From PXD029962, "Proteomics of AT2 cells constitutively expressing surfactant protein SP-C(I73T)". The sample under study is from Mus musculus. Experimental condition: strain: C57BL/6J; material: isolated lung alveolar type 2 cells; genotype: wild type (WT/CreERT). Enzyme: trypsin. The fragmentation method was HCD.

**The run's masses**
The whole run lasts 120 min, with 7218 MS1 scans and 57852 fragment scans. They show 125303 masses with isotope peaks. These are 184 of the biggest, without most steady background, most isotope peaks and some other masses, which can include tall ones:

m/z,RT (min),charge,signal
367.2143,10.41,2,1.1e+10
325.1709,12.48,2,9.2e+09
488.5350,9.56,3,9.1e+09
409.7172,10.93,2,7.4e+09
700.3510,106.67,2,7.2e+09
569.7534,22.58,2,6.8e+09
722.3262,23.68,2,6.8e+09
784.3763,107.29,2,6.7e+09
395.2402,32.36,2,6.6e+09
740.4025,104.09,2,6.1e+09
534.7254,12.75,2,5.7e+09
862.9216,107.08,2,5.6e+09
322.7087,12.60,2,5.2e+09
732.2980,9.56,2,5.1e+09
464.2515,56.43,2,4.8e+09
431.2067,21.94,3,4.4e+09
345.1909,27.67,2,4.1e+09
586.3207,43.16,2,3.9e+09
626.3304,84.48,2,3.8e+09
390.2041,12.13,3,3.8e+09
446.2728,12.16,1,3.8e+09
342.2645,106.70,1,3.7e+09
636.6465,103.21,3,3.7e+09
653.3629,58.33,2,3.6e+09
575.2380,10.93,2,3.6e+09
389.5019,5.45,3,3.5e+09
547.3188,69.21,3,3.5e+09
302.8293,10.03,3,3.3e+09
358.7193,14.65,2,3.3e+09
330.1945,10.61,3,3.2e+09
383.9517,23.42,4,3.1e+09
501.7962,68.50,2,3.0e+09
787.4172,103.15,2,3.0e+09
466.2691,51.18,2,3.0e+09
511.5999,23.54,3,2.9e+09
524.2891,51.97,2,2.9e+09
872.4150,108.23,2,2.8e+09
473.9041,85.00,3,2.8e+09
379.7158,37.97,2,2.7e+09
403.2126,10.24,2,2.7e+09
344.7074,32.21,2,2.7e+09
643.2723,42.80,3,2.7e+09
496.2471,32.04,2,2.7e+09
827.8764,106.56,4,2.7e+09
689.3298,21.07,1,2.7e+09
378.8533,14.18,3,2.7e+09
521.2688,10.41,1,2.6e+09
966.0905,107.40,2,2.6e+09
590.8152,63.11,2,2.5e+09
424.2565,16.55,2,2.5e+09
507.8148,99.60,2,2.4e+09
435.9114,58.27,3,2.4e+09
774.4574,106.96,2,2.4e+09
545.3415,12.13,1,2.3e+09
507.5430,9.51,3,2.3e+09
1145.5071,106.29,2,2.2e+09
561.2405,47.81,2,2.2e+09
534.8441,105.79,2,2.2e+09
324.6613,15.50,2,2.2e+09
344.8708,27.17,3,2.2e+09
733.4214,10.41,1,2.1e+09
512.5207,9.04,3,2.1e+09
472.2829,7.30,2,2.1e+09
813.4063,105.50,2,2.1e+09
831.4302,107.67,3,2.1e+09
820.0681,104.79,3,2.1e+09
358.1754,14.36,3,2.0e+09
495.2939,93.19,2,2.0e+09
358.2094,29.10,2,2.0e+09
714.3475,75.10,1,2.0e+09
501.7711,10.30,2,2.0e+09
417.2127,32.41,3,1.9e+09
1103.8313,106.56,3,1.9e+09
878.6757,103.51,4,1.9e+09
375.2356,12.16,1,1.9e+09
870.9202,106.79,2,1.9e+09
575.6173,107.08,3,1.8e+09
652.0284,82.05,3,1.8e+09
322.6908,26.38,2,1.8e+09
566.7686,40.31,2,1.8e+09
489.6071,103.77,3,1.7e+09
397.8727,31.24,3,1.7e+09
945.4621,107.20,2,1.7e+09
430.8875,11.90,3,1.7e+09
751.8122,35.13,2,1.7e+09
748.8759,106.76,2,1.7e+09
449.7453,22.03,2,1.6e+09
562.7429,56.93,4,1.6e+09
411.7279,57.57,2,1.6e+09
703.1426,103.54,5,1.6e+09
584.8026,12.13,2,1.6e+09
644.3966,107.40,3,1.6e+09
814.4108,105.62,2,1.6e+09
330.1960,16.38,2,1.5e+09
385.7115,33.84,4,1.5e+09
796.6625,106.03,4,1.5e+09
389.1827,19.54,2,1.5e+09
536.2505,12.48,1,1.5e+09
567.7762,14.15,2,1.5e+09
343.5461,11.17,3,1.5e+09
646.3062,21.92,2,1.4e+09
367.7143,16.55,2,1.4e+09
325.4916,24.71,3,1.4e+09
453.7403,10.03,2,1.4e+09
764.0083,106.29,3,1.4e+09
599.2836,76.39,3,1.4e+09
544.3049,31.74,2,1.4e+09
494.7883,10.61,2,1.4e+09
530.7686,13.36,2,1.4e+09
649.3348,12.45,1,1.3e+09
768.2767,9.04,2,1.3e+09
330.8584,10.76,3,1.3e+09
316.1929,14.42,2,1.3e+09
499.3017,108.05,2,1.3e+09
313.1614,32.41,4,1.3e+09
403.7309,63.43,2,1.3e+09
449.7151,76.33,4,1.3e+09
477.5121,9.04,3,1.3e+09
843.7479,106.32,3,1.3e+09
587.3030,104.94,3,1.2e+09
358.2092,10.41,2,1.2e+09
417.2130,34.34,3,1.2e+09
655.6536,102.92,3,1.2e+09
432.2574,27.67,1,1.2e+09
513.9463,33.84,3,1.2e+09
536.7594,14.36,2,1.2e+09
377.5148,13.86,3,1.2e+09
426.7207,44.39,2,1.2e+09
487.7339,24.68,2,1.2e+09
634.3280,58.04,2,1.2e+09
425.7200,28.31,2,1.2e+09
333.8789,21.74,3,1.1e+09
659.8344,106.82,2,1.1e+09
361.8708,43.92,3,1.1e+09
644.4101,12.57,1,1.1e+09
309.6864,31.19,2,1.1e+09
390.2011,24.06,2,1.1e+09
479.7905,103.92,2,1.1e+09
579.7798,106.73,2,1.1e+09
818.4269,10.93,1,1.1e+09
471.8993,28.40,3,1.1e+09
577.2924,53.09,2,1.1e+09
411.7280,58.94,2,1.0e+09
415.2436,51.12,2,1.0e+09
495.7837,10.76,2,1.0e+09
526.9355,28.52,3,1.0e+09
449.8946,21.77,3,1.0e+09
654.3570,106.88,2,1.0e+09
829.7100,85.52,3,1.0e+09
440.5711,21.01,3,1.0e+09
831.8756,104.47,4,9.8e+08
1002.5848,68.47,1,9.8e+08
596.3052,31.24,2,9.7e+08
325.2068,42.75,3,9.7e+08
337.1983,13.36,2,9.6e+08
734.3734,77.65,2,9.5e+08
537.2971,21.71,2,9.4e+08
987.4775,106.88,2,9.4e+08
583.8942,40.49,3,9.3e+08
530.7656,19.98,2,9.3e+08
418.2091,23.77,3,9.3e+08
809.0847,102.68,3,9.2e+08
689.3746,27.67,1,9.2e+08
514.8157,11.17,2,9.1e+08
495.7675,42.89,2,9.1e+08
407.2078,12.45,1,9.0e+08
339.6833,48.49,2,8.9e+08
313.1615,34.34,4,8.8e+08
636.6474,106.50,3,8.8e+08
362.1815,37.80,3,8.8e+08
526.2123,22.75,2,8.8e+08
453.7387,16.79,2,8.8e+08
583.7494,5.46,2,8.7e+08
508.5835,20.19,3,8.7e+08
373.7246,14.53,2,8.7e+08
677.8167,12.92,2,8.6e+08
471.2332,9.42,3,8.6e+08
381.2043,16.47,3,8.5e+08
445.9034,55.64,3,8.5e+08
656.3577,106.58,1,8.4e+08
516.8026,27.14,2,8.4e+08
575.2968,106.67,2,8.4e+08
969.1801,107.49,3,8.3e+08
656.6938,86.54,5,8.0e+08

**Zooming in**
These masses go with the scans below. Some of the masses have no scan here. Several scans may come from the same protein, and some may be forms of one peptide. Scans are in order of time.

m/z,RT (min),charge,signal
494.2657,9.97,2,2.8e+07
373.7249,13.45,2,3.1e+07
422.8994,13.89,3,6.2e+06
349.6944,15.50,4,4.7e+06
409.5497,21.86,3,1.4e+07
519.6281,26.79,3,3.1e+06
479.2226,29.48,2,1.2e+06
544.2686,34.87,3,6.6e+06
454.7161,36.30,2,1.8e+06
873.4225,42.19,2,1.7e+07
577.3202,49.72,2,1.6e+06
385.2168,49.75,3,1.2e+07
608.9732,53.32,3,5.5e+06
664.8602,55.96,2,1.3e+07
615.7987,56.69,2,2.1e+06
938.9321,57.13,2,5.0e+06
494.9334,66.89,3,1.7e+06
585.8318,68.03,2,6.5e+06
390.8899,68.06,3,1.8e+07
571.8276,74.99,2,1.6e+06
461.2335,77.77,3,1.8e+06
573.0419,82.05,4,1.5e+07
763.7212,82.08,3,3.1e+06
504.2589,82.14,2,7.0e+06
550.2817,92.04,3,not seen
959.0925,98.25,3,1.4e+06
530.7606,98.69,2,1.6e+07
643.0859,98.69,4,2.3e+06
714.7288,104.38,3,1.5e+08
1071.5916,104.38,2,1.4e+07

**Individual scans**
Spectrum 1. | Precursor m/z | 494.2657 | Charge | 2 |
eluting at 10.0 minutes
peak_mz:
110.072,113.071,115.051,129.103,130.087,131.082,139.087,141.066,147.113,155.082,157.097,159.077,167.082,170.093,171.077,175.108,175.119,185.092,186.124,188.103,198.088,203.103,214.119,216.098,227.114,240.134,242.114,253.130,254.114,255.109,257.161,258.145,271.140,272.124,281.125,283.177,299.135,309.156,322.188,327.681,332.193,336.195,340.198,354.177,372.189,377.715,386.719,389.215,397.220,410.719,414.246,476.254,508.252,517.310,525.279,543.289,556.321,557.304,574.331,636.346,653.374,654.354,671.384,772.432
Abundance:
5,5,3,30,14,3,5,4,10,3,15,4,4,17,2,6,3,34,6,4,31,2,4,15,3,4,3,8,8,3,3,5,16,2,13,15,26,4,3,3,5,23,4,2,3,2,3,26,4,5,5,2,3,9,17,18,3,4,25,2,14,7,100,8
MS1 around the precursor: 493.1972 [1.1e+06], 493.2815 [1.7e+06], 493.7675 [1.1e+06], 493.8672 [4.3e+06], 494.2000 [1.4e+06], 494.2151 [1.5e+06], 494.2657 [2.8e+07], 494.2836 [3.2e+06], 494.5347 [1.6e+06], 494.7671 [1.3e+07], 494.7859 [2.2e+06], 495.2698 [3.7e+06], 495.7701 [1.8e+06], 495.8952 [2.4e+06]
Ranked matches:
1) GGTTPGKGGQK	99%
Peaks accounted for: y1 147.113 | y3 332.193 | y4 389.215 | y5 517.310 | y6 574.331 | y7 671.384 | y7(2+) 336.195 | y8 772.432 | y8(2+) 386.719 | b2 115.051 | b3 216.098 | y1-18 129.103 | y1-17 130.087 | y2-18 257.161 | y2-17 258.145 | y4-17 372.189 | y6-17 557.304 | y7-17 654.354 | y7-17(2+) 327.681 | y8-18(2+) 377.715 | b3-18 198.088 | b4-18 299.135 | a3 188.103 | internal GT-28 131.082 | internal GT-18 141.066 | internal PG 155.082 | internal GT 159.077 | internal TT-28 175.108 | internal TT-18 185.092 | internal GK 186.124 | internal TT 203.103 | internal PGK 283.177 | internal PGKG 340.198 | internal PGKGG 397.220 | internal PGKGGQ 525.279

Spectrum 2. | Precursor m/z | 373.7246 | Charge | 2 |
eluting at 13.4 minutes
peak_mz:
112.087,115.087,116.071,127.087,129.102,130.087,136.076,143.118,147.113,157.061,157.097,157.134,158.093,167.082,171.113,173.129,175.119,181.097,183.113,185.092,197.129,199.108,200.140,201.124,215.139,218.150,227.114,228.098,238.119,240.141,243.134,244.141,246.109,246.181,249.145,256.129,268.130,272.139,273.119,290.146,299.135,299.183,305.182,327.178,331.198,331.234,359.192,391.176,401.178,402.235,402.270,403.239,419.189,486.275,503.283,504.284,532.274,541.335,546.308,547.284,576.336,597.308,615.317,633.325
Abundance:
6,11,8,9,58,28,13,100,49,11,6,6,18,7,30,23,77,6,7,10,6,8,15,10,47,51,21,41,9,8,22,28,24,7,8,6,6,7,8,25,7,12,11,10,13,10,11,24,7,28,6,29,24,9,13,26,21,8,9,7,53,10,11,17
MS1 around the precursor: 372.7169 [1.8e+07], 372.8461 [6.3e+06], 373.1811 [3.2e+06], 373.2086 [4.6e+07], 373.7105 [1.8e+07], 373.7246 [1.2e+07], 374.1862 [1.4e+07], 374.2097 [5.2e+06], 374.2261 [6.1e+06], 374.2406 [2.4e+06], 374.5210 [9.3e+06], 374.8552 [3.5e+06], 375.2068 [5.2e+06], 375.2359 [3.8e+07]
Ranked matches: no reliable match

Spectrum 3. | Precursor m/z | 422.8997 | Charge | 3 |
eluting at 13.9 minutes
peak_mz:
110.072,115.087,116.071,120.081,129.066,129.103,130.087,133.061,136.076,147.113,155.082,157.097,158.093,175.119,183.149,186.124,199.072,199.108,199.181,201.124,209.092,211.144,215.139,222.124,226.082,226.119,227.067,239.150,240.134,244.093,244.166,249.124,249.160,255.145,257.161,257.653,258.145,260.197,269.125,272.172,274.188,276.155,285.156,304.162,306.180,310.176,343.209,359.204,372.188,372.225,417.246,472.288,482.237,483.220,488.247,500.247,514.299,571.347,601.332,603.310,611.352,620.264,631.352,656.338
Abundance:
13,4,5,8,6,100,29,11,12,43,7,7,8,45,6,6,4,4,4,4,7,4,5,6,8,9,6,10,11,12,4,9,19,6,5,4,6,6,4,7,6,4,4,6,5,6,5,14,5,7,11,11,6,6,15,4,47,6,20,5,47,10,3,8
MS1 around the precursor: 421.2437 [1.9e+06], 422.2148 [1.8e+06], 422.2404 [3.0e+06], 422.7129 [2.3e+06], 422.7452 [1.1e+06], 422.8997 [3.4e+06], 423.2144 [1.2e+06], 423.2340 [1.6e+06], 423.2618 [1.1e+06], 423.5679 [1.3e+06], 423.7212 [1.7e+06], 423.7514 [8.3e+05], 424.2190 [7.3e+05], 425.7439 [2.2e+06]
Ranked matches:
1) GVQKQDPPIER	99%
Peaks accounted for: y1 175.119 | y2 304.162 | y3 417.246 | y4 514.299 | y4(2+) 257.653 | y5 611.352 | y5(2+) 306.180 | b2 157.097 | b3 285.156 | b6 656.338 | y1-17 158.093 | a2 129.103 | a3 257.161 | internal PI-28 183.149 | internal PI 211.144 | internal QD 244.093 | internal KQD 372.188 | internal QKQD 500.247

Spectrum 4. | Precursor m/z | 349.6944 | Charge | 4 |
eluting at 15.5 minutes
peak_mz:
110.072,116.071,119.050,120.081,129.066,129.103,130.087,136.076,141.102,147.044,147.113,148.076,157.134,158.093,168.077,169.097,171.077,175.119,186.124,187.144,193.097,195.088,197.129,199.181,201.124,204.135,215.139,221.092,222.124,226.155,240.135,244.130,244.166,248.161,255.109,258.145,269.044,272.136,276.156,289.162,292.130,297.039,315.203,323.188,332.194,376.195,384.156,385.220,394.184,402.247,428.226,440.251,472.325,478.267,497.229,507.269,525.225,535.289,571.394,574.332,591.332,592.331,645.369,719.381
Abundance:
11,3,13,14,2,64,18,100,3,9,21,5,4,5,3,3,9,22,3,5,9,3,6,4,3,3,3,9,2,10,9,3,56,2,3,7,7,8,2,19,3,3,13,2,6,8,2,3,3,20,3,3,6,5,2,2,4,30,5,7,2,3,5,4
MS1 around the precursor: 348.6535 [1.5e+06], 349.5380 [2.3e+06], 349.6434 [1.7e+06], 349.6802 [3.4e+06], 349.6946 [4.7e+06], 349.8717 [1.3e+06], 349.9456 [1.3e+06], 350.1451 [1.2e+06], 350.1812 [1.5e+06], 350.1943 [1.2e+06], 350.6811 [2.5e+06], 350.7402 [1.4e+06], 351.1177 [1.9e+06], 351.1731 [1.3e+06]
Ranked matches:
1) MGHAGAIIAGGKGGAK	90%
Peaks accounted for: y1 147.113 | y4 332.194 | y7 574.332 | y8 645.369 | y8(2+) 323.188 | b6 525.225 | y1-18 129.103 | y1-17 130.087 | y2-17 201.124 | y3-17 258.145 | a6 497.229 | imm. H 110.072

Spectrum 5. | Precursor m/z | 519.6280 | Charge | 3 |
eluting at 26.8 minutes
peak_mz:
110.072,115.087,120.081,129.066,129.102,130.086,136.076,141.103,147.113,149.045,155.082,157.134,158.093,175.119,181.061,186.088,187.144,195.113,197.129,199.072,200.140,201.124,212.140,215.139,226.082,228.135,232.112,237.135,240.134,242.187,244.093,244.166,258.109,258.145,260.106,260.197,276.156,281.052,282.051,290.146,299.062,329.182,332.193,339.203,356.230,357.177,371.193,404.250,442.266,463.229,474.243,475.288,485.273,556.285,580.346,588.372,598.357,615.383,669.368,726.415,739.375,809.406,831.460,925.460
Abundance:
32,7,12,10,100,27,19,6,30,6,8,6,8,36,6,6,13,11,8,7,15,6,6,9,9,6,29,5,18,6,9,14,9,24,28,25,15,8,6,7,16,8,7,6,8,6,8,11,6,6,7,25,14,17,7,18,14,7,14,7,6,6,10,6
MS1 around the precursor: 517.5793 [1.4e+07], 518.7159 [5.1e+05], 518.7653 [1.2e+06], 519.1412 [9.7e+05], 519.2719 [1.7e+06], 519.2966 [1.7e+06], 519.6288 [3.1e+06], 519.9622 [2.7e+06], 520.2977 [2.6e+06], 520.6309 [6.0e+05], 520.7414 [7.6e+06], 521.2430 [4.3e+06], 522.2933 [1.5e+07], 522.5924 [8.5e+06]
Ranked matches:
1) KVQELQNEIAKEK	99%
Peaks accounted for: y1 147.113 | y2 276.156 | y3 404.250 | y4 475.288 | y5 588.372 | y7 831.460 | b3 356.230 | b4 485.273 | b5 598.357 | b6 726.415 | y1-18 129.102 | y1-17 130.086 | y2-18 258.145 | b3-17 339.203 | b5-18 580.346 | internal AKE 329.182 | internal VQE 357.177 | internal QEL 371.193 | internal EIAK 442.266

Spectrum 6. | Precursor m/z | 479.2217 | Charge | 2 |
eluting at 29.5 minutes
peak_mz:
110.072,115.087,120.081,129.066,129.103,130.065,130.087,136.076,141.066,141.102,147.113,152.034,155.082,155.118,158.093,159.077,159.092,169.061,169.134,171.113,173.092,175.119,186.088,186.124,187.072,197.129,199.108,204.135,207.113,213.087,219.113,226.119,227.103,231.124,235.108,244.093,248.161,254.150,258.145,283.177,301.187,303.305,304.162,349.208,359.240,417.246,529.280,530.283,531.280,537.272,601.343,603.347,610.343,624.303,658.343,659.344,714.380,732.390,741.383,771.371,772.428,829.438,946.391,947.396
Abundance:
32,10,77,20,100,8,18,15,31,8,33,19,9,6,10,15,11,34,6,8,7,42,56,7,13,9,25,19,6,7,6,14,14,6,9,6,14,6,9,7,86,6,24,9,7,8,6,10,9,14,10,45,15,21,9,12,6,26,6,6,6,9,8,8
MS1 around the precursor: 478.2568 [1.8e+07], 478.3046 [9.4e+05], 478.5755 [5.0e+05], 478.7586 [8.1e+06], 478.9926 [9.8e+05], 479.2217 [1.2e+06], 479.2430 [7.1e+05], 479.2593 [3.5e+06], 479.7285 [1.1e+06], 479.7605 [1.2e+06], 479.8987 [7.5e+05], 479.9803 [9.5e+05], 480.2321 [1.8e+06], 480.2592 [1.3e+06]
Ranked matches:
1) ADFSGMTTK	99%
Peaks accounted for: y1 147.113 | y2 248.161 | y3 349.208 | y5 537.272 | y6 624.303 | y7 771.371 | b2 187.072 | y1-18 129.103 | y1-17 130.087 | b2-18 169.061 | a2 159.077 | imm. F 120.081

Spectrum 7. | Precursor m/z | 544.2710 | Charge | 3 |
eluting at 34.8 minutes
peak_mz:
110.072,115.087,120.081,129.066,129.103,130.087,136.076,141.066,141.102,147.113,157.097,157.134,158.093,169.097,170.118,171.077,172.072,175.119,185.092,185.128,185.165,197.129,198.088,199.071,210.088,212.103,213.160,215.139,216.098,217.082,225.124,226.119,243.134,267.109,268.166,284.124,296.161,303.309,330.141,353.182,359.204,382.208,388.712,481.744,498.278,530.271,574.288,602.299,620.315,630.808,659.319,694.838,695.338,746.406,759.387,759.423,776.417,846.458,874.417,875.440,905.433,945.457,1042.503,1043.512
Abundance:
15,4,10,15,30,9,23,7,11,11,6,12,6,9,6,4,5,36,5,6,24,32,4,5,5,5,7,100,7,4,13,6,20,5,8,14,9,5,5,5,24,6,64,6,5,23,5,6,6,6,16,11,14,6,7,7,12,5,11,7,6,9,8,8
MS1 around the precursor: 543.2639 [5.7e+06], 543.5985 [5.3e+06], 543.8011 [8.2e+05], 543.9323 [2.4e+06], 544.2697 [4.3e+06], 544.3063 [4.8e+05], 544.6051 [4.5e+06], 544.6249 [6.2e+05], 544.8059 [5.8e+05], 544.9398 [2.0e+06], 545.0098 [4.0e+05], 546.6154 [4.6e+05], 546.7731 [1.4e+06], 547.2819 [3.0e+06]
Ranked matches:
1) ELAGGGSPADGGFRPSR	99%
Peaks accounted for: y1 175.119 | y3 359.204 | y7 776.417 | y7(2+) 388.712 | y9(2+) 481.744 | y10(2+) 530.271 | y12(2+) 602.299 | y13(2+) 630.808 | y14(2+) 659.319 | y15(2+) 694.838 | b2 243.134 | y1-17 158.093 | y4-17 498.278 | y7-17 759.387 | y8-17 874.417 | y9-17 945.457 | y10-17 1042.503 | b2-18 225.124 | b3-18 296.161 | b4-18 353.182 | a2 215.139 | internal AG 129.066 | internal PA-28 141.102 | internal SP-28 157.097 | internal LA-28 157.134 | internal PA 169.097 | internal GGG 172.072 | internal SP 185.092 | internal LA 185.128 | internal PAD 284.124 | imm. F 120.081 | y15(2+) iso1 695.338 | y10-17 iso1 1043.512

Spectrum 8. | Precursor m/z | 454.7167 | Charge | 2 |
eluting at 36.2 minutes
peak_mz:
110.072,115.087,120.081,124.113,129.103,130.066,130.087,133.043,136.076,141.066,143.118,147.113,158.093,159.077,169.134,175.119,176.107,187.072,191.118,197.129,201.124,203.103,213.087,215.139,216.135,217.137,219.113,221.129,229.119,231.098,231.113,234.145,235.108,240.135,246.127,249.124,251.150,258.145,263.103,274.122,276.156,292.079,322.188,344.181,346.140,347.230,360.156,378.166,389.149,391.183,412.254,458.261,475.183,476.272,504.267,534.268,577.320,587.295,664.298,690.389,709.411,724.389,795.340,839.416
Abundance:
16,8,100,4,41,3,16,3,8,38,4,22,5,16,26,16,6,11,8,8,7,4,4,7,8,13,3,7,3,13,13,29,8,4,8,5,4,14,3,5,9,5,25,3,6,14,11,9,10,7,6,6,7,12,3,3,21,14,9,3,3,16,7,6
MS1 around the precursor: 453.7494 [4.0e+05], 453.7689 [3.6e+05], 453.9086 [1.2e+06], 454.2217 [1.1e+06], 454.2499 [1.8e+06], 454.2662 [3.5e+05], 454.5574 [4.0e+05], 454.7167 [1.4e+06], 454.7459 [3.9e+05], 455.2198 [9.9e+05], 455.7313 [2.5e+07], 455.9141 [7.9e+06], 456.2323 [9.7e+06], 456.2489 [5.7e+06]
Ranked matches:
1) IMC[Carbamidomethyl]LDEK	90%
Peaks accounted for: y1 147.113 | y2 276.156 | y3 391.183 | y4 504.267 | y5 664.298 | y6 795.340 | y1-18 129.103 | y1-17 130.087 | y2-18 258.145 | a2 217.137 | imm. C(cam) 133.043

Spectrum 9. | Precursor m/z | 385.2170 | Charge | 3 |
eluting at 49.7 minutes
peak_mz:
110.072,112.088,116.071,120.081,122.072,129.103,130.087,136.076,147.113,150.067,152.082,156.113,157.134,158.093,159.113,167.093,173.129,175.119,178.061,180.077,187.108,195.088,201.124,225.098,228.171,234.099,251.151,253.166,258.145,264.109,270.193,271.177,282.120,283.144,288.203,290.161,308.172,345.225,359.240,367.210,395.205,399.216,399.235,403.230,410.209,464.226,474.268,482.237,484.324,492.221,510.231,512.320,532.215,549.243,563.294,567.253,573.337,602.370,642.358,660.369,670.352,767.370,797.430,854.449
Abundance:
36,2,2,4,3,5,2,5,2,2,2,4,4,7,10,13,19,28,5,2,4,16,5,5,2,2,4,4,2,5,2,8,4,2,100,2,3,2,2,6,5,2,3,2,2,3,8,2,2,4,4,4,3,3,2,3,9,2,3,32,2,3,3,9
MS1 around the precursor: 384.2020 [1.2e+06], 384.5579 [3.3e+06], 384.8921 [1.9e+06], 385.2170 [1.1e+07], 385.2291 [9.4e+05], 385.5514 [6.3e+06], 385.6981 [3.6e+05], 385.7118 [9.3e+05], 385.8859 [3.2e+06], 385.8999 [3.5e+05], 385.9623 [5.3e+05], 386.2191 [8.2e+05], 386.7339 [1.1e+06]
Ranked matches:
1) VSLGHSVADLR	99%
Peaks accounted for: y1 175.119 | y2 288.203 | y3 403.230 | y4 474.268 | y5 573.337 | y6 660.369 | y7 797.430 | y7(2+) 399.216 | y8 854.449 | b2 187.108 | y1-17 158.093 | y2-18 270.193 | y2-17 271.177 | y6-18 642.358 | b6-18 563.294 | a2 159.113 | internal GH-28 167.093 | internal SL-28 173.129 | internal GH 195.088 | internal SL 201.124 | internal HS 225.098 | internal SLG 258.145 | internal GHS-18 264.109 | internal GHS 282.120 | internal LGH 308.172 | internal SLGH 395.205 | imm. H 110.072 | imm. R-17 112.088

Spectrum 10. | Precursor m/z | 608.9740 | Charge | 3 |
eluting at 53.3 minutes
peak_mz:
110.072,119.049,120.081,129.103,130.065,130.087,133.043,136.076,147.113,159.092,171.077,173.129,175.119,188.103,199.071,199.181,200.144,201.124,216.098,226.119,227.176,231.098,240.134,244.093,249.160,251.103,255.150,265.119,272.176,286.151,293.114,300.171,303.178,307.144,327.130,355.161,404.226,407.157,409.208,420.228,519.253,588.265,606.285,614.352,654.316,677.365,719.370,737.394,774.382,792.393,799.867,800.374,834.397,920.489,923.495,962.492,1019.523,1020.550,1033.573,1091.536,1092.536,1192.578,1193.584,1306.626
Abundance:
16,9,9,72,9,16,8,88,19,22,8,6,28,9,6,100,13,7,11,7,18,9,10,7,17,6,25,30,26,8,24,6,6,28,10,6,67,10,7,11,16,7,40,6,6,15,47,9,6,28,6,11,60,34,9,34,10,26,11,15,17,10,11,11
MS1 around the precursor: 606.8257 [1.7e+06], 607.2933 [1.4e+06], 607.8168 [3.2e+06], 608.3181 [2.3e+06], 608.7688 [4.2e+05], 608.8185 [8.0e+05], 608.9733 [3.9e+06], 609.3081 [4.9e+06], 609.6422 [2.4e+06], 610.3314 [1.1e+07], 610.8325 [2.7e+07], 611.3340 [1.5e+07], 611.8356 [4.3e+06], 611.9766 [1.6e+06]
Ranked matches:
1) LLYENTEKDLSDTQR	99%
Peaks accounted for: y1 175.119 | y2 303.178 | y3 404.226 | y4 519.253 | y5 606.285 | y6 719.370 | y7 834.397 | y8 962.492 | y9 1091.536 | y10 1192.578 | y11 1306.626 | y13(2+) 799.867 | b2 227.176 | y2-17 286.151 | a2 199.181 | internal LS-28 173.129 | internal NT-28 188.103 | internal LS 201.124 | internal NT 216.098 | internal TE 231.098 | internal EN 244.093 | internal YE-28 265.119 | internal YE 293.114 | internal YEN 407.157 | imm. Y 136.076 | y13(2+) iso1 800.374 | y9 iso1 1092.536 | y10 iso1 1193.584

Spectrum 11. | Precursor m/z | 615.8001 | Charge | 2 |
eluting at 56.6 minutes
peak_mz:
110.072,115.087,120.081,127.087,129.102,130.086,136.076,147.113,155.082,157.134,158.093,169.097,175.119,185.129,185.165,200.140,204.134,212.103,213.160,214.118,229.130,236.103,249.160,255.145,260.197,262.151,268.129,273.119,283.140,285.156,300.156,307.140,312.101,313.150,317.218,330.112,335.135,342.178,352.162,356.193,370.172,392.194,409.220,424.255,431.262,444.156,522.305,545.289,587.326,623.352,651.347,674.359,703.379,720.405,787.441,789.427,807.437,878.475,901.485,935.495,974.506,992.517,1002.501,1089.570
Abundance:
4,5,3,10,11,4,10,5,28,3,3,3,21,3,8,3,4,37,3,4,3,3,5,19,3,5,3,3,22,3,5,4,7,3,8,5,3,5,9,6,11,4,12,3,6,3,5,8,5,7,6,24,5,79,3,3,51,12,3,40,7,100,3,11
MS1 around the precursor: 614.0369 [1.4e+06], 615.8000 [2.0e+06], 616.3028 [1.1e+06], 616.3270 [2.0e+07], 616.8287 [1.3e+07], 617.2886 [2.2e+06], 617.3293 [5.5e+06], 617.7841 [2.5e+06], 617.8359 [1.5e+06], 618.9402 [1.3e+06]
Ranked matches:
1) C[Pyro-carbamidomethyl]SVNISNQAVR	40%
2) another sequence or form	60%
Peaks accounted for: y1 175.119 | y5 587.326 | y6 674.359 | y7 787.441 | y8 901.485 | b3 330.112 | b4 444.156 | y1-17 158.093 | b3-18 312.101

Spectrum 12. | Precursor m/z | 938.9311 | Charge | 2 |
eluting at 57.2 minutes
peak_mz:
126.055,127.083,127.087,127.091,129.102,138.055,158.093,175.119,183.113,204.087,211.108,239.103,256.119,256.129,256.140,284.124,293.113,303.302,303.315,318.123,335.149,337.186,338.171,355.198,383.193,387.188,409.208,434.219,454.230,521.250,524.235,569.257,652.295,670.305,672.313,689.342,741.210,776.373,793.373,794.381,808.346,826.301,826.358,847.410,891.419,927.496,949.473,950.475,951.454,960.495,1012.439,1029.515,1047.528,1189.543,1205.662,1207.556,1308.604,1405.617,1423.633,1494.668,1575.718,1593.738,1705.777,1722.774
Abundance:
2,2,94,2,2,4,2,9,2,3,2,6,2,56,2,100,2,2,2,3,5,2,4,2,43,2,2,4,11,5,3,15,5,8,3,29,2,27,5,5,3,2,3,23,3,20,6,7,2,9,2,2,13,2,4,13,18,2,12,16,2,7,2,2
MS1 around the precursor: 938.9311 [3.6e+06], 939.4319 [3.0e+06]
Ranked matches:
1) [Carbamidomethyl]-PEVADTC[Carbamidomethyl]SLASPASVC[Carbamidomethyl]R	85%
2) another sequence or form	15%
Peaks accounted for: y1 175.119 | y2 335.149 | y3 434.219 | y4 521.250 | y6 689.342 | y7 776.373 | y8 847.410 | y9 960.495 | y10 1047.528 | y11 1207.556 | y12 1308.604 | y13 1423.633 | y14 1494.668 | y15 1593.738 | y16 1722.774 | b2 284.124 | b3 383.193 | b4 454.230 | b5 569.257 | b6 670.305 | y1-17 158.093 | y2-17 318.123 | y6-17 672.313 | y10-18 1029.515 | y11-18 1189.543 | y13-18 1405.617 | y15-18 1575.718 | b6-18 652.295 | b9-18 1012.439 | a1 127.087 | a2 256.129 | a3 355.198 | internal VADT 387.188

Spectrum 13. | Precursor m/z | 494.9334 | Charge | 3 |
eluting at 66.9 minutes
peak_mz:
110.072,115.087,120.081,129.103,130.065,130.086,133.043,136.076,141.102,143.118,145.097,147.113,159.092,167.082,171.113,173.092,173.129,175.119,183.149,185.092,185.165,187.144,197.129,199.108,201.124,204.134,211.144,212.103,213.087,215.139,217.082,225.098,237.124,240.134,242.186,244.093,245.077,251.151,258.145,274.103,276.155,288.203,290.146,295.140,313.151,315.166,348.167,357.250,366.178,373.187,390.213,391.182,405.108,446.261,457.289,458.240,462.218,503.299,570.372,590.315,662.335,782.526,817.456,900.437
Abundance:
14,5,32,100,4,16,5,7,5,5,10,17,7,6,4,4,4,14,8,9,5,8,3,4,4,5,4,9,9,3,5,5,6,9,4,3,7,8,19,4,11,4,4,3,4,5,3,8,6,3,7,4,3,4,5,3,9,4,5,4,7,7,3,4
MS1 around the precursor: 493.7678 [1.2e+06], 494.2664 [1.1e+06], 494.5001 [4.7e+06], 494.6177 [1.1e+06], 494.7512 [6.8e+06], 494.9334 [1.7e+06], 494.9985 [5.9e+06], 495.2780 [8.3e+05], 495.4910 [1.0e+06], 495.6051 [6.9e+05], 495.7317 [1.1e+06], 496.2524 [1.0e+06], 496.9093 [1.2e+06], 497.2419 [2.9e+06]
Ranked matches:
1) LHDLQTISEGLEK	99%
Peaks accounted for: y1 147.113 | y2 276.155 | y4 446.261 | y6 662.335 | b2 251.151 | b3 366.178 | b4(2+) 240.134 | y1-18 129.103 | y1-17 130.086 | y2-18 258.145 | b3-18 348.167 | internal SEG 274.103 | imm. H 110.072

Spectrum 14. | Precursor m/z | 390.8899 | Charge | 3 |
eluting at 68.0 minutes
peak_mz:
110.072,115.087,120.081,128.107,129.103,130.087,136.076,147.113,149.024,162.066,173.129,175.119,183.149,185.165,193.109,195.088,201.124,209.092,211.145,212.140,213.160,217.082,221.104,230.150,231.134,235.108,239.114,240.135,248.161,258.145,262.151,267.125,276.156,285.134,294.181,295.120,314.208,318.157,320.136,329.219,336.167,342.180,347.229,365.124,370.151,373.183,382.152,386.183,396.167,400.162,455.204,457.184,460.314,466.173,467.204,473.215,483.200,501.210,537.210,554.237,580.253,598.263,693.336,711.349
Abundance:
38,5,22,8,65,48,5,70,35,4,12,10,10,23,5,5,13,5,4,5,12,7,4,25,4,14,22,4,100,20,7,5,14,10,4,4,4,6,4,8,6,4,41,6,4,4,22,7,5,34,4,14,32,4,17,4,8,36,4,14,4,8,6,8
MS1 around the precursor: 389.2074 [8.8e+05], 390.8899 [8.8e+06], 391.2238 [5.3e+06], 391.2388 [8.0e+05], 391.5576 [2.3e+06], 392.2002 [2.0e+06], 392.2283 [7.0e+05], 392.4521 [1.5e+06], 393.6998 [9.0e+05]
Ranked matches:
1) DFHTPIIVTK	99%
Peaks accounted for: y1 147.113 | y2 248.161 | y3 347.229 | y4 460.314 | b3 400.162 | b4 501.210 | b5 598.263 | b6 711.349 | y1-18 129.103 | y1-17 130.087 | y2-18 230.150 | y2-17 231.134 | y3-18 329.219 | b3-18 382.152 | b4-18 483.200 | b5-18 580.253 | b6-18 693.336 | a2 235.108 | a4 473.215 | internal VT-28 173.129 | internal PI-28 183.149 | internal IV-28 185.165 | internal VT 201.124 | internal PI 211.145 | internal IV 213.160 | internal HT-18 221.104 | internal HT 239.114 | internal FH 285.134 | internal IVT 314.208 | internal HTP-18 318.157 | internal HTP 336.167 | internal FHT 386.183 | imm. H 110.072 | imm. F 120.081

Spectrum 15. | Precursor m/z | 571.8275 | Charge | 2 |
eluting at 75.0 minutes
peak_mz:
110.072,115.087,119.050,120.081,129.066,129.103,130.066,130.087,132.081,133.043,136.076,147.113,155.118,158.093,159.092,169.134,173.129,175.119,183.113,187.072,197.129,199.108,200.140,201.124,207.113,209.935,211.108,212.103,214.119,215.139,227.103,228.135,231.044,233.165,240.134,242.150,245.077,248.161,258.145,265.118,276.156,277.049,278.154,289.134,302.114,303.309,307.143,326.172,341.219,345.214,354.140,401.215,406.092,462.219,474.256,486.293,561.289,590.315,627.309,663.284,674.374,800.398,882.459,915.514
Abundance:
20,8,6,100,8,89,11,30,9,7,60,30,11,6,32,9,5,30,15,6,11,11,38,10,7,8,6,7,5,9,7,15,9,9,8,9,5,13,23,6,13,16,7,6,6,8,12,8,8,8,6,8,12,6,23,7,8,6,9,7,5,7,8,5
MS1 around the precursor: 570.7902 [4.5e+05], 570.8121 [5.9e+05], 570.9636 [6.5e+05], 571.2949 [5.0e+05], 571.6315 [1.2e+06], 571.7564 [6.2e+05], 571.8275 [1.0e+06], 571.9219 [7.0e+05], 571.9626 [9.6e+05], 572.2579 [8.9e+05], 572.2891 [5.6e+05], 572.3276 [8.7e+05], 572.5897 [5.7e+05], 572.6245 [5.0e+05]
Ranked matches:
1) NLLQLSPETK	99%
Peaks accounted for: y1 147.113 | y2 248.161 | y4 474.256 | y5 561.289 | y6 674.374 | y8 915.514 | b2 228.135 | b3 341.219 | y1-18 129.103 | y1-17 130.087 | b2-17 211.108 | a2 200.140

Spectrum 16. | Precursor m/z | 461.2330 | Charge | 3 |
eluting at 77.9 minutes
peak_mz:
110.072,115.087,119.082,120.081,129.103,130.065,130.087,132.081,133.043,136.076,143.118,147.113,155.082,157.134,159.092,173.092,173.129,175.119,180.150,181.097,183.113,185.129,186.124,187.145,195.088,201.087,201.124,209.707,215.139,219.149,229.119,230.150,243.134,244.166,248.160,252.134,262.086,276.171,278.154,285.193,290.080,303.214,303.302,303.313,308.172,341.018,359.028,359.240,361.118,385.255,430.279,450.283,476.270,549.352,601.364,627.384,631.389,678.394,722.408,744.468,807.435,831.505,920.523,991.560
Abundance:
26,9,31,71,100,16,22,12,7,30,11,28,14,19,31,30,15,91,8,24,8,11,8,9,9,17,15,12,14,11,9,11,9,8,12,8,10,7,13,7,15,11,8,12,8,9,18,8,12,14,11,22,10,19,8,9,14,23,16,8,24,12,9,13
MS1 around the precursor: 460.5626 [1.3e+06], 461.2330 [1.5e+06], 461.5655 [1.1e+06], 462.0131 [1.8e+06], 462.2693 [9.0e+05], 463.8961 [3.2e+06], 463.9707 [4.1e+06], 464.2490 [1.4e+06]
Ranked matches:
1) TC[Carbamidomethyl]EALEEVFKR	99%
Peaks accounted for: y1 175.119 | y2 303.214 | y3 450.283 | y4 549.352 | y5 678.394 | y6 807.435 | y7 920.523 | y8 991.560 | b2 262.086 | internal C[Carbamidomethyl]EA 361.118 | imm. F 120.081 | imm. C(cam) 133.043

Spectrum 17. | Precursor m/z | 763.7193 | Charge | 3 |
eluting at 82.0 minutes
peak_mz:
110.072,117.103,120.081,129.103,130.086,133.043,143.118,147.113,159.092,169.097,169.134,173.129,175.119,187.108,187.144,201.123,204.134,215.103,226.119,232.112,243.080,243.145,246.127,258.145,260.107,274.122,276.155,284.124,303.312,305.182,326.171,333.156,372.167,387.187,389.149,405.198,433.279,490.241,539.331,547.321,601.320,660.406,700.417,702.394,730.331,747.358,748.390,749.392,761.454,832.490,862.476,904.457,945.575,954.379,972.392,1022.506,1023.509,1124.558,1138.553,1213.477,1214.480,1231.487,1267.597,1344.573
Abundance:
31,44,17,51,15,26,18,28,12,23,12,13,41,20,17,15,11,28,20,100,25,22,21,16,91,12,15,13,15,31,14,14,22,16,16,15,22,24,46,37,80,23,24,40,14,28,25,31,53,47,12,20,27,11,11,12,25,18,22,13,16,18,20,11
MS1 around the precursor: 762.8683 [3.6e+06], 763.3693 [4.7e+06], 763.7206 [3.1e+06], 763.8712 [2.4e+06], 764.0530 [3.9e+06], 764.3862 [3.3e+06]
Ranked matches:
1) VC[Carbamidomethyl]IDSEHSSDTLLATLNKTGK	99%
Peaks accounted for: y1 147.113 | y2 204.134 | y3 305.182 | y4 433.279 | y5 547.321 | y6 660.406 | y7 761.454 | y8 832.490 | y9 945.575 | b2 260.107 | b11 1231.487 | b12 1344.573 | y1-18 129.103 | y1-17 130.086 | y2-17 187.108 | b11-18 1213.477 | a2 232.112 | internal C[Carbamidomethyl]ID 389.149 | imm. H 110.072 | imm. C(cam) 133.043 | b11-18 iso1 1214.480

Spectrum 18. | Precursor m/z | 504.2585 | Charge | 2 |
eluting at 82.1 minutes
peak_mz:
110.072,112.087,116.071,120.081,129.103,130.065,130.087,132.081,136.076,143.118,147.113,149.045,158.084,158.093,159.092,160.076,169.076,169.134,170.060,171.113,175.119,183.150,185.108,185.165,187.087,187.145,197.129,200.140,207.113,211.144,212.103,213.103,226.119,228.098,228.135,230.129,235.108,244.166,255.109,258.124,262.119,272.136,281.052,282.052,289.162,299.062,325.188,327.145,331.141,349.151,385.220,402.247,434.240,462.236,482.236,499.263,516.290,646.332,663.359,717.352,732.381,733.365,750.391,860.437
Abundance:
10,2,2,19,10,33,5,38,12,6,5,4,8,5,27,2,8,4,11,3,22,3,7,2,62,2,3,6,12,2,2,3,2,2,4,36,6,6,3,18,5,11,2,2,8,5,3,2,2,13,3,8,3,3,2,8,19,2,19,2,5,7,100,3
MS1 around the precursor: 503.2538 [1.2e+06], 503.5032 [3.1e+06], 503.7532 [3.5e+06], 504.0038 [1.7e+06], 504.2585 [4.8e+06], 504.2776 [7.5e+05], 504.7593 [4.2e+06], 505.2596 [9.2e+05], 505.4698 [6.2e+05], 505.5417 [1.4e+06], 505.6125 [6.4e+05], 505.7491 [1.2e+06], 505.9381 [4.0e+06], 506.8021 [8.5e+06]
Ranked matches:
1) AWSFNINR	99%
Peaks accounted for: y1 175.119 | y2 289.162 | y3 402.247 | y4 516.290 | y5 663.359 | y6 750.391 | b2 258.124 | y1-17 158.093 | y2-17 272.136 | y3-17 385.220 | y4-17 499.263 | y5-17 646.332 | y6-18 732.381 | y6-17 733.365 | b3-18 327.145 | a2 230.129 | internal NI-28 200.140 | internal SF-28 207.113 | internal NI 228.135 | internal SF 235.108 | internal FN 262.119 | internal SFN-18 331.141 | internal SFN 349.151 | internal SFNI 462.236 | imm. R-17 112.087 | imm. F 120.081 | imm. W 159.092

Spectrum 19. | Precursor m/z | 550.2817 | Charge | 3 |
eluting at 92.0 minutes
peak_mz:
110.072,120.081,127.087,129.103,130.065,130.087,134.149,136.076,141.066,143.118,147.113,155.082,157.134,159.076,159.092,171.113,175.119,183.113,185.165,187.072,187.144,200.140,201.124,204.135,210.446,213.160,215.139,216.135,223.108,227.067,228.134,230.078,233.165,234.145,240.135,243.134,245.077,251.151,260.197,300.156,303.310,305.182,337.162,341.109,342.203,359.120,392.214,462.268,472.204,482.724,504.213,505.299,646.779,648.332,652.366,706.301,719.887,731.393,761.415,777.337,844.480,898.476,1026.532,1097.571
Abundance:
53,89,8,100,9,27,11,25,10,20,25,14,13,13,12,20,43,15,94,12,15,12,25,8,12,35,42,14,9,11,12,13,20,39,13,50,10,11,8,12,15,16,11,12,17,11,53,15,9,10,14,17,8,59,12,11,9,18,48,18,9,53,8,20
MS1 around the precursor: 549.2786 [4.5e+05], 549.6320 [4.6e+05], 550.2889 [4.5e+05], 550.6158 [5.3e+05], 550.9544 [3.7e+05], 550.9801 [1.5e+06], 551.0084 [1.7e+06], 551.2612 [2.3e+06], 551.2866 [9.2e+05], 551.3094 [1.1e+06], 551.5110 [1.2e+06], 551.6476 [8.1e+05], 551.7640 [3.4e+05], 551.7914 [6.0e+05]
Ranked matches:
1) AVKEDMMIEDNLLK	90%
Peaks accounted for: y1 147.113 | y2 260.197 | y3(2+) 187.144 | y6 731.393 | y7 844.480 | b2 171.113 | y1-18 129.103 | y1-17 130.087 | a2 143.118
Likely also present: LVLEVAQHLGESTVR (3+), giving y1 175.119 | b2 213.160 | y4 462.268 | y6 648.332 | y7 761.415 | y8 898.476 | y9 1026.532 | y10 1097.571

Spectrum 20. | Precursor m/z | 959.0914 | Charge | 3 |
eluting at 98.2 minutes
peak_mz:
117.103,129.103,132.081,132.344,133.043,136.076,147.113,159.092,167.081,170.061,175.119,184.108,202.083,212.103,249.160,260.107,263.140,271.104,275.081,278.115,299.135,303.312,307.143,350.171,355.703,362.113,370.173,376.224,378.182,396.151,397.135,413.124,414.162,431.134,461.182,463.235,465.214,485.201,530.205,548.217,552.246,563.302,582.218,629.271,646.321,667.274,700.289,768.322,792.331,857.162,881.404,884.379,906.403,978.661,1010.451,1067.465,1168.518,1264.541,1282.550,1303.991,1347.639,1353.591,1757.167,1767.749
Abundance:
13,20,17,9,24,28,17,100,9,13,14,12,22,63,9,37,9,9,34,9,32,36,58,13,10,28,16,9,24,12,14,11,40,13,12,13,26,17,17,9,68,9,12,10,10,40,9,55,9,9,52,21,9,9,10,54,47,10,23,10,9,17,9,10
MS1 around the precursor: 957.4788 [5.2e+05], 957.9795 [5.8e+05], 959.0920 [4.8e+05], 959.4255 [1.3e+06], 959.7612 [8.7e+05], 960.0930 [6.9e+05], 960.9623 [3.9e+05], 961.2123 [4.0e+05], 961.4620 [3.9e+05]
Ranked matches:
1) VC[Carbamidomethyl]NSSVYLWPNSDANTGELTDSSAC[Carbamidomethyl]K	99%
Peaks accounted for: y1 147.113 | y2 307.143 | y3 378.182 | y4 465.214 | y5 552.246 | y6 667.274 | y7 768.322 | y8 881.404 | y9 1010.451 | y10 1067.465 | y11 1168.518 | y12 1282.550 | y13 1353.591 | b2 260.107 | b4 461.182 | b5 548.217 | y1-18 129.103 | y12-18 1264.541 | b5-18 530.205 | b6-18 629.271 | b7-18 792.331 | b8-17 906.403 | internal PN-28 184.108 | internal NS 202.083 | internal PN 212.103 | internal VY 263.140 | internal C[Carbamidomethyl]N 275.081 | internal PNS 299.135 | internal SVY 350.171 | internal C[Carbamidomethyl]NS 362.113 | internal VYL 376.224 | internal PNSD 414.162 | internal YLW 463.235 | internal PNSDA 485.201 | imm. C(cam) 133.043 | imm. Y 136.076 | imm. W 159.092

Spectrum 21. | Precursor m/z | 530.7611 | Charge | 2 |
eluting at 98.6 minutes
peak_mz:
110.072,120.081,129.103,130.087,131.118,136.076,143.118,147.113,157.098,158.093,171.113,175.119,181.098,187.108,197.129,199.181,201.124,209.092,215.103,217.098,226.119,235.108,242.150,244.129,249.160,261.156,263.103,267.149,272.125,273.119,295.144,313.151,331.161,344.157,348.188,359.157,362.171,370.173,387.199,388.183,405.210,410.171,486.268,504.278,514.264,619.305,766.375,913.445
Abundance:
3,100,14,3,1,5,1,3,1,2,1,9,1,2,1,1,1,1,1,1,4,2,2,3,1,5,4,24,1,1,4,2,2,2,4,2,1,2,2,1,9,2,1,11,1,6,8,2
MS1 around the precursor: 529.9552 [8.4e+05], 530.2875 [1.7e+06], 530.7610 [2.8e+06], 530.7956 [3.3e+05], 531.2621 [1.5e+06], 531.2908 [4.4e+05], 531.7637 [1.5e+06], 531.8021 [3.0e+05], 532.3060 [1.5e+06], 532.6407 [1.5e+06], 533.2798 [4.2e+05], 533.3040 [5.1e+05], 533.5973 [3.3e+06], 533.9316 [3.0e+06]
Ranked matches:
1) FFFDVGSNK	99%
Peaks accounted for: y1 147.113 | y2 261.156 | y3 348.188 | y4 405.210 | y5 504.278 | y6 619.305 | y7 766.375 | y8 913.445 | b2 295.144 | y1-18 129.103 | y1-17 130.087 | y2-17 244.129 | y3-17 331.161 | y4-18 387.199 | y4-17 388.183 | y5-18 486.268 | a2 267.149 | internal VG 157.098 | internal DV-28 187.108 | internal DV 215.103 | internal FD-28 235.108 | internal FD 263.103 | internal DVG 272.125 | internal DVGS 359.157 | internal FDV 362.171 | internal FFD 410.171 | imm. F 120.081

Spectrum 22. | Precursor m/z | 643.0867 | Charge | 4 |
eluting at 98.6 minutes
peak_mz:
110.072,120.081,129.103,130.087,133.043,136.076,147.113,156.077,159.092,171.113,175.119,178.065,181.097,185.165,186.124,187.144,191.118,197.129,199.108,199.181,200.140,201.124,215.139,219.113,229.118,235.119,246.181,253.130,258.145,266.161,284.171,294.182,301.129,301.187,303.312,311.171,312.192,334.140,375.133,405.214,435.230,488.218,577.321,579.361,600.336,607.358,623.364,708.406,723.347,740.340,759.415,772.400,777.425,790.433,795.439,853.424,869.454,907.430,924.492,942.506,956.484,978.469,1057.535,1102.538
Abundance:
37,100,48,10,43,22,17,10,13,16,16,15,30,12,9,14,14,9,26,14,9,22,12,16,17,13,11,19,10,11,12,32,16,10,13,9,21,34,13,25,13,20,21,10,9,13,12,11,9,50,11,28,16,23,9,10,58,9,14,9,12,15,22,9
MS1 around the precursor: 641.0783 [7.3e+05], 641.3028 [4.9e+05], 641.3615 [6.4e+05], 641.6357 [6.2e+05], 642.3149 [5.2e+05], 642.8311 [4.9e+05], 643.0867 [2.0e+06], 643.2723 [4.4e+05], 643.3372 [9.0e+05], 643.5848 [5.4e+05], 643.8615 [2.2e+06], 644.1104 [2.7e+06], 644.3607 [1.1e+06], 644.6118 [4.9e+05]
Ranked matches:
1) LLSHGVTSFC[Carbamidomethyl]PTLVTSPPEVYHK	99%
Peaks accounted for: y1 147.113 | y2 284.171 | y6 772.400 | y7 869.454 | y7(2+) 435.230 | y8 956.484 | y9 1057.535 | b6 607.358 | b7 708.406 | b8 795.439 | b9 942.506 | b10 1102.538 | y1-18 129.103 | y1-17 130.087 | y2-18 266.161 | b8-18 777.425 | b9-18 924.492 | a2 199.181 | a6 579.361 | internal GVT 258.145 | internal PTL-18 294.182 | internal PTL 312.192 | internal PPEVYH 723.347 | imm. H 110.072 | imm. F 120.081 | imm. C(cam) 133.043 | imm. Y 136.076

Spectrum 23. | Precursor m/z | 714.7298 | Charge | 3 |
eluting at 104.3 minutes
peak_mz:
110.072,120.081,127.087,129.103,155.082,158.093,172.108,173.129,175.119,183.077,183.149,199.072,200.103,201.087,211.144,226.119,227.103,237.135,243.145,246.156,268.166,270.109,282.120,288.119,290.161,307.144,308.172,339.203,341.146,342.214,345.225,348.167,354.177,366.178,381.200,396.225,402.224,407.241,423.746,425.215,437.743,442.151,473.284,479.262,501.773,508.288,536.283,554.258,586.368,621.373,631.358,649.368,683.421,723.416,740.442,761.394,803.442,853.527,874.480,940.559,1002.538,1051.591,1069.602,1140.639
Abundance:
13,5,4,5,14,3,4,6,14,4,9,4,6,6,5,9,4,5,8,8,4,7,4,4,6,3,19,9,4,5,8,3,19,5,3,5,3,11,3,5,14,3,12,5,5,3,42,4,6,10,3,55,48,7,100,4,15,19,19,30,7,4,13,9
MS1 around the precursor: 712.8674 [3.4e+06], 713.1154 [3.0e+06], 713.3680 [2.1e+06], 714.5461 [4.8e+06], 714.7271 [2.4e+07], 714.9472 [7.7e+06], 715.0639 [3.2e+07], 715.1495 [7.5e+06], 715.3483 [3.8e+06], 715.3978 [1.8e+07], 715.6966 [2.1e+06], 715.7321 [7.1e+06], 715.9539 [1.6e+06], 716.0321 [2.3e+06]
Ranked matches:
1) GIHVEIPGAQAESLGPLQVAR	99%
Peaks accounted for: y1 175.119 | y2 246.156 | y3 345.225 | y4 473.284 | y5 586.368 | y6 683.421 | y6(2+) 342.214 | y7 740.442 | y8 853.527 | y9 940.559 | y10 1069.602 | y11 1140.639 | b3 308.172 | b4 407.241 | b5 536.283 | b6 649.368 | b8 803.442 | b8(2+) 402.224 | b9 874.480 | b9(2+) 437.743 | b10 1002.538 | b10(2+) 501.773 | y1-17 158.093 | y7-17 723.416 | y10-18 1051.591 | b3-18 290.161 | b6-18 631.358 | a5 508.288 | a6 621.373 | internal PG-28 127.087 | internal PG 155.082 | internal AQ-28 172.108 | internal AE-18 183.077 | internal IP-28 183.149 | internal AQ 200.103 | internal AE 201.087 | internal IP 211.144 | internal PGA 226.119 | internal HV 237.135 | internal IPG 268.166 | internal AES-18 270.109 | internal AES 288.119 | internal PLQ 339.203 | internal HVE-18 348.167 | internal PGAQ 354.177 | internal HVE 366.178 | internal GPLQ 396.225 | internal PGAQA 425.215 | internal IHVE 479.262 | internal PGAQAE 554.258 | imm. H 110.072

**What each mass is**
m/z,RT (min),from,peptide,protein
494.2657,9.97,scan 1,GGTTPGKGGQK,Suclg1
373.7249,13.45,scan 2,not assigned,-
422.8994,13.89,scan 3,GVQKQDPPIER,Dnajb13
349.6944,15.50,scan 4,MGHAGAIIAGGKGGAK,Suclg1
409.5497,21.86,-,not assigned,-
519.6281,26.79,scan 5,KVQELQNEIAKEK,Ccdc39
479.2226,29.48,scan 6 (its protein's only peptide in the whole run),ADFSGMTTK,Serpinb8 (rests on one peptide)
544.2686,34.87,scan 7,ELAGGGSPADGGFRPSR,Nadk2
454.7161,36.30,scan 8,IMC[Carbamidomethyl]LDEK,Tsga10
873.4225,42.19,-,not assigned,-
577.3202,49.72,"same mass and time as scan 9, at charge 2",VSLGHSVADLR,Amdhd2
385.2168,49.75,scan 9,VSLGHSVADLR,Amdhd2
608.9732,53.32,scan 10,LLYENTEKDLSDTQR,Tsga10
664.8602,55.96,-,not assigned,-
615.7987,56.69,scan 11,C[Pyro-carbamidomethyl]SVNISNQAVR (only a guess),"Pdlim2, if the peptide is right"
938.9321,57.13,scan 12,[Carbamidomethyl]-PEVADTC[Carbamidomethyl]SLASPASVC[Carbamidomethyl]R,Lta4h
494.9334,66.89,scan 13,LHDLQTISEGLEK,Dnah10
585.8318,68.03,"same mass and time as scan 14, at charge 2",DFHTPIIVTK,Pdlim2
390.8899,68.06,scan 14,DFHTPIIVTK,Pdlim2
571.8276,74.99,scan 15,NLLQLSPETK,Ube4a
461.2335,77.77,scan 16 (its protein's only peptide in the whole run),TC[Carbamidomethyl]EALEEVFKR,Ppp1r37 (rests on one peptide)
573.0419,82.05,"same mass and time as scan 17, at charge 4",VC[Carbamidomethyl]IDSEHSSDTLLATLNKTGK,Atox1
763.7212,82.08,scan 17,VC[Carbamidomethyl]IDSEHSSDTLLATLNKTGK,Atox1
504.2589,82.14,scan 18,AWSFNINR,Nadk2
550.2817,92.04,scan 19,AVKEDMMIEDNLLK,Ccdc39
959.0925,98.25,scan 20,VC[Carbamidomethyl]NSSVYLWPNSDANTGELTDSSAC[Carbamidomethyl]K,Ufsp2
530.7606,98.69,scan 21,FFFDVGSNK,Pura
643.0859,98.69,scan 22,LLSHGVTSFC[Carbamidomethyl]PTLVTSPPEVYHK,Amdhd2
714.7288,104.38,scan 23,GIHVEIPGAQAESLGPLQVAR,Etfb
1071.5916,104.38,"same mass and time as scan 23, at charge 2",GIHVEIPGAQAESLGPLQVAR,Etfb

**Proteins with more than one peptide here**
- Scans 1 and 4: 2 peptides of Succinate--CoA ligase [ADP/GDP-forming] subunit alpha, mitochondrial (Suclg1, Q9WUM5). These scans cover residues 84-94 and 297-312 of its 346 residues.
- Scans 5 and 19: 2 peptides of Coiled-coil domain-containing protein 39 (Ccdc39, Q9D5Y1). These scans cover residues 405-417 and 552-565 of its 937 residues.
- Scans 7 and 18: 2 peptides of NAD kinase 2, mitochondrial (Nadk2, Q8C5H8). These scans cover residues 42-58 and 328-335 of its 452 residues.
- Scans 8 and 10: 2 peptides of Testis-specific gene 10 protein (Tsga10, Q6NY15). These scans cover residues 205-219 and 235-241 of its 697 residues.
- Scans 9 and 22: 2 peptides of N-acetylglucosamine-6-phosphate deacetylase (Amdhd2, Q8JZV7). These scans cover residues 98-120 and 207-217 of its 409 residues.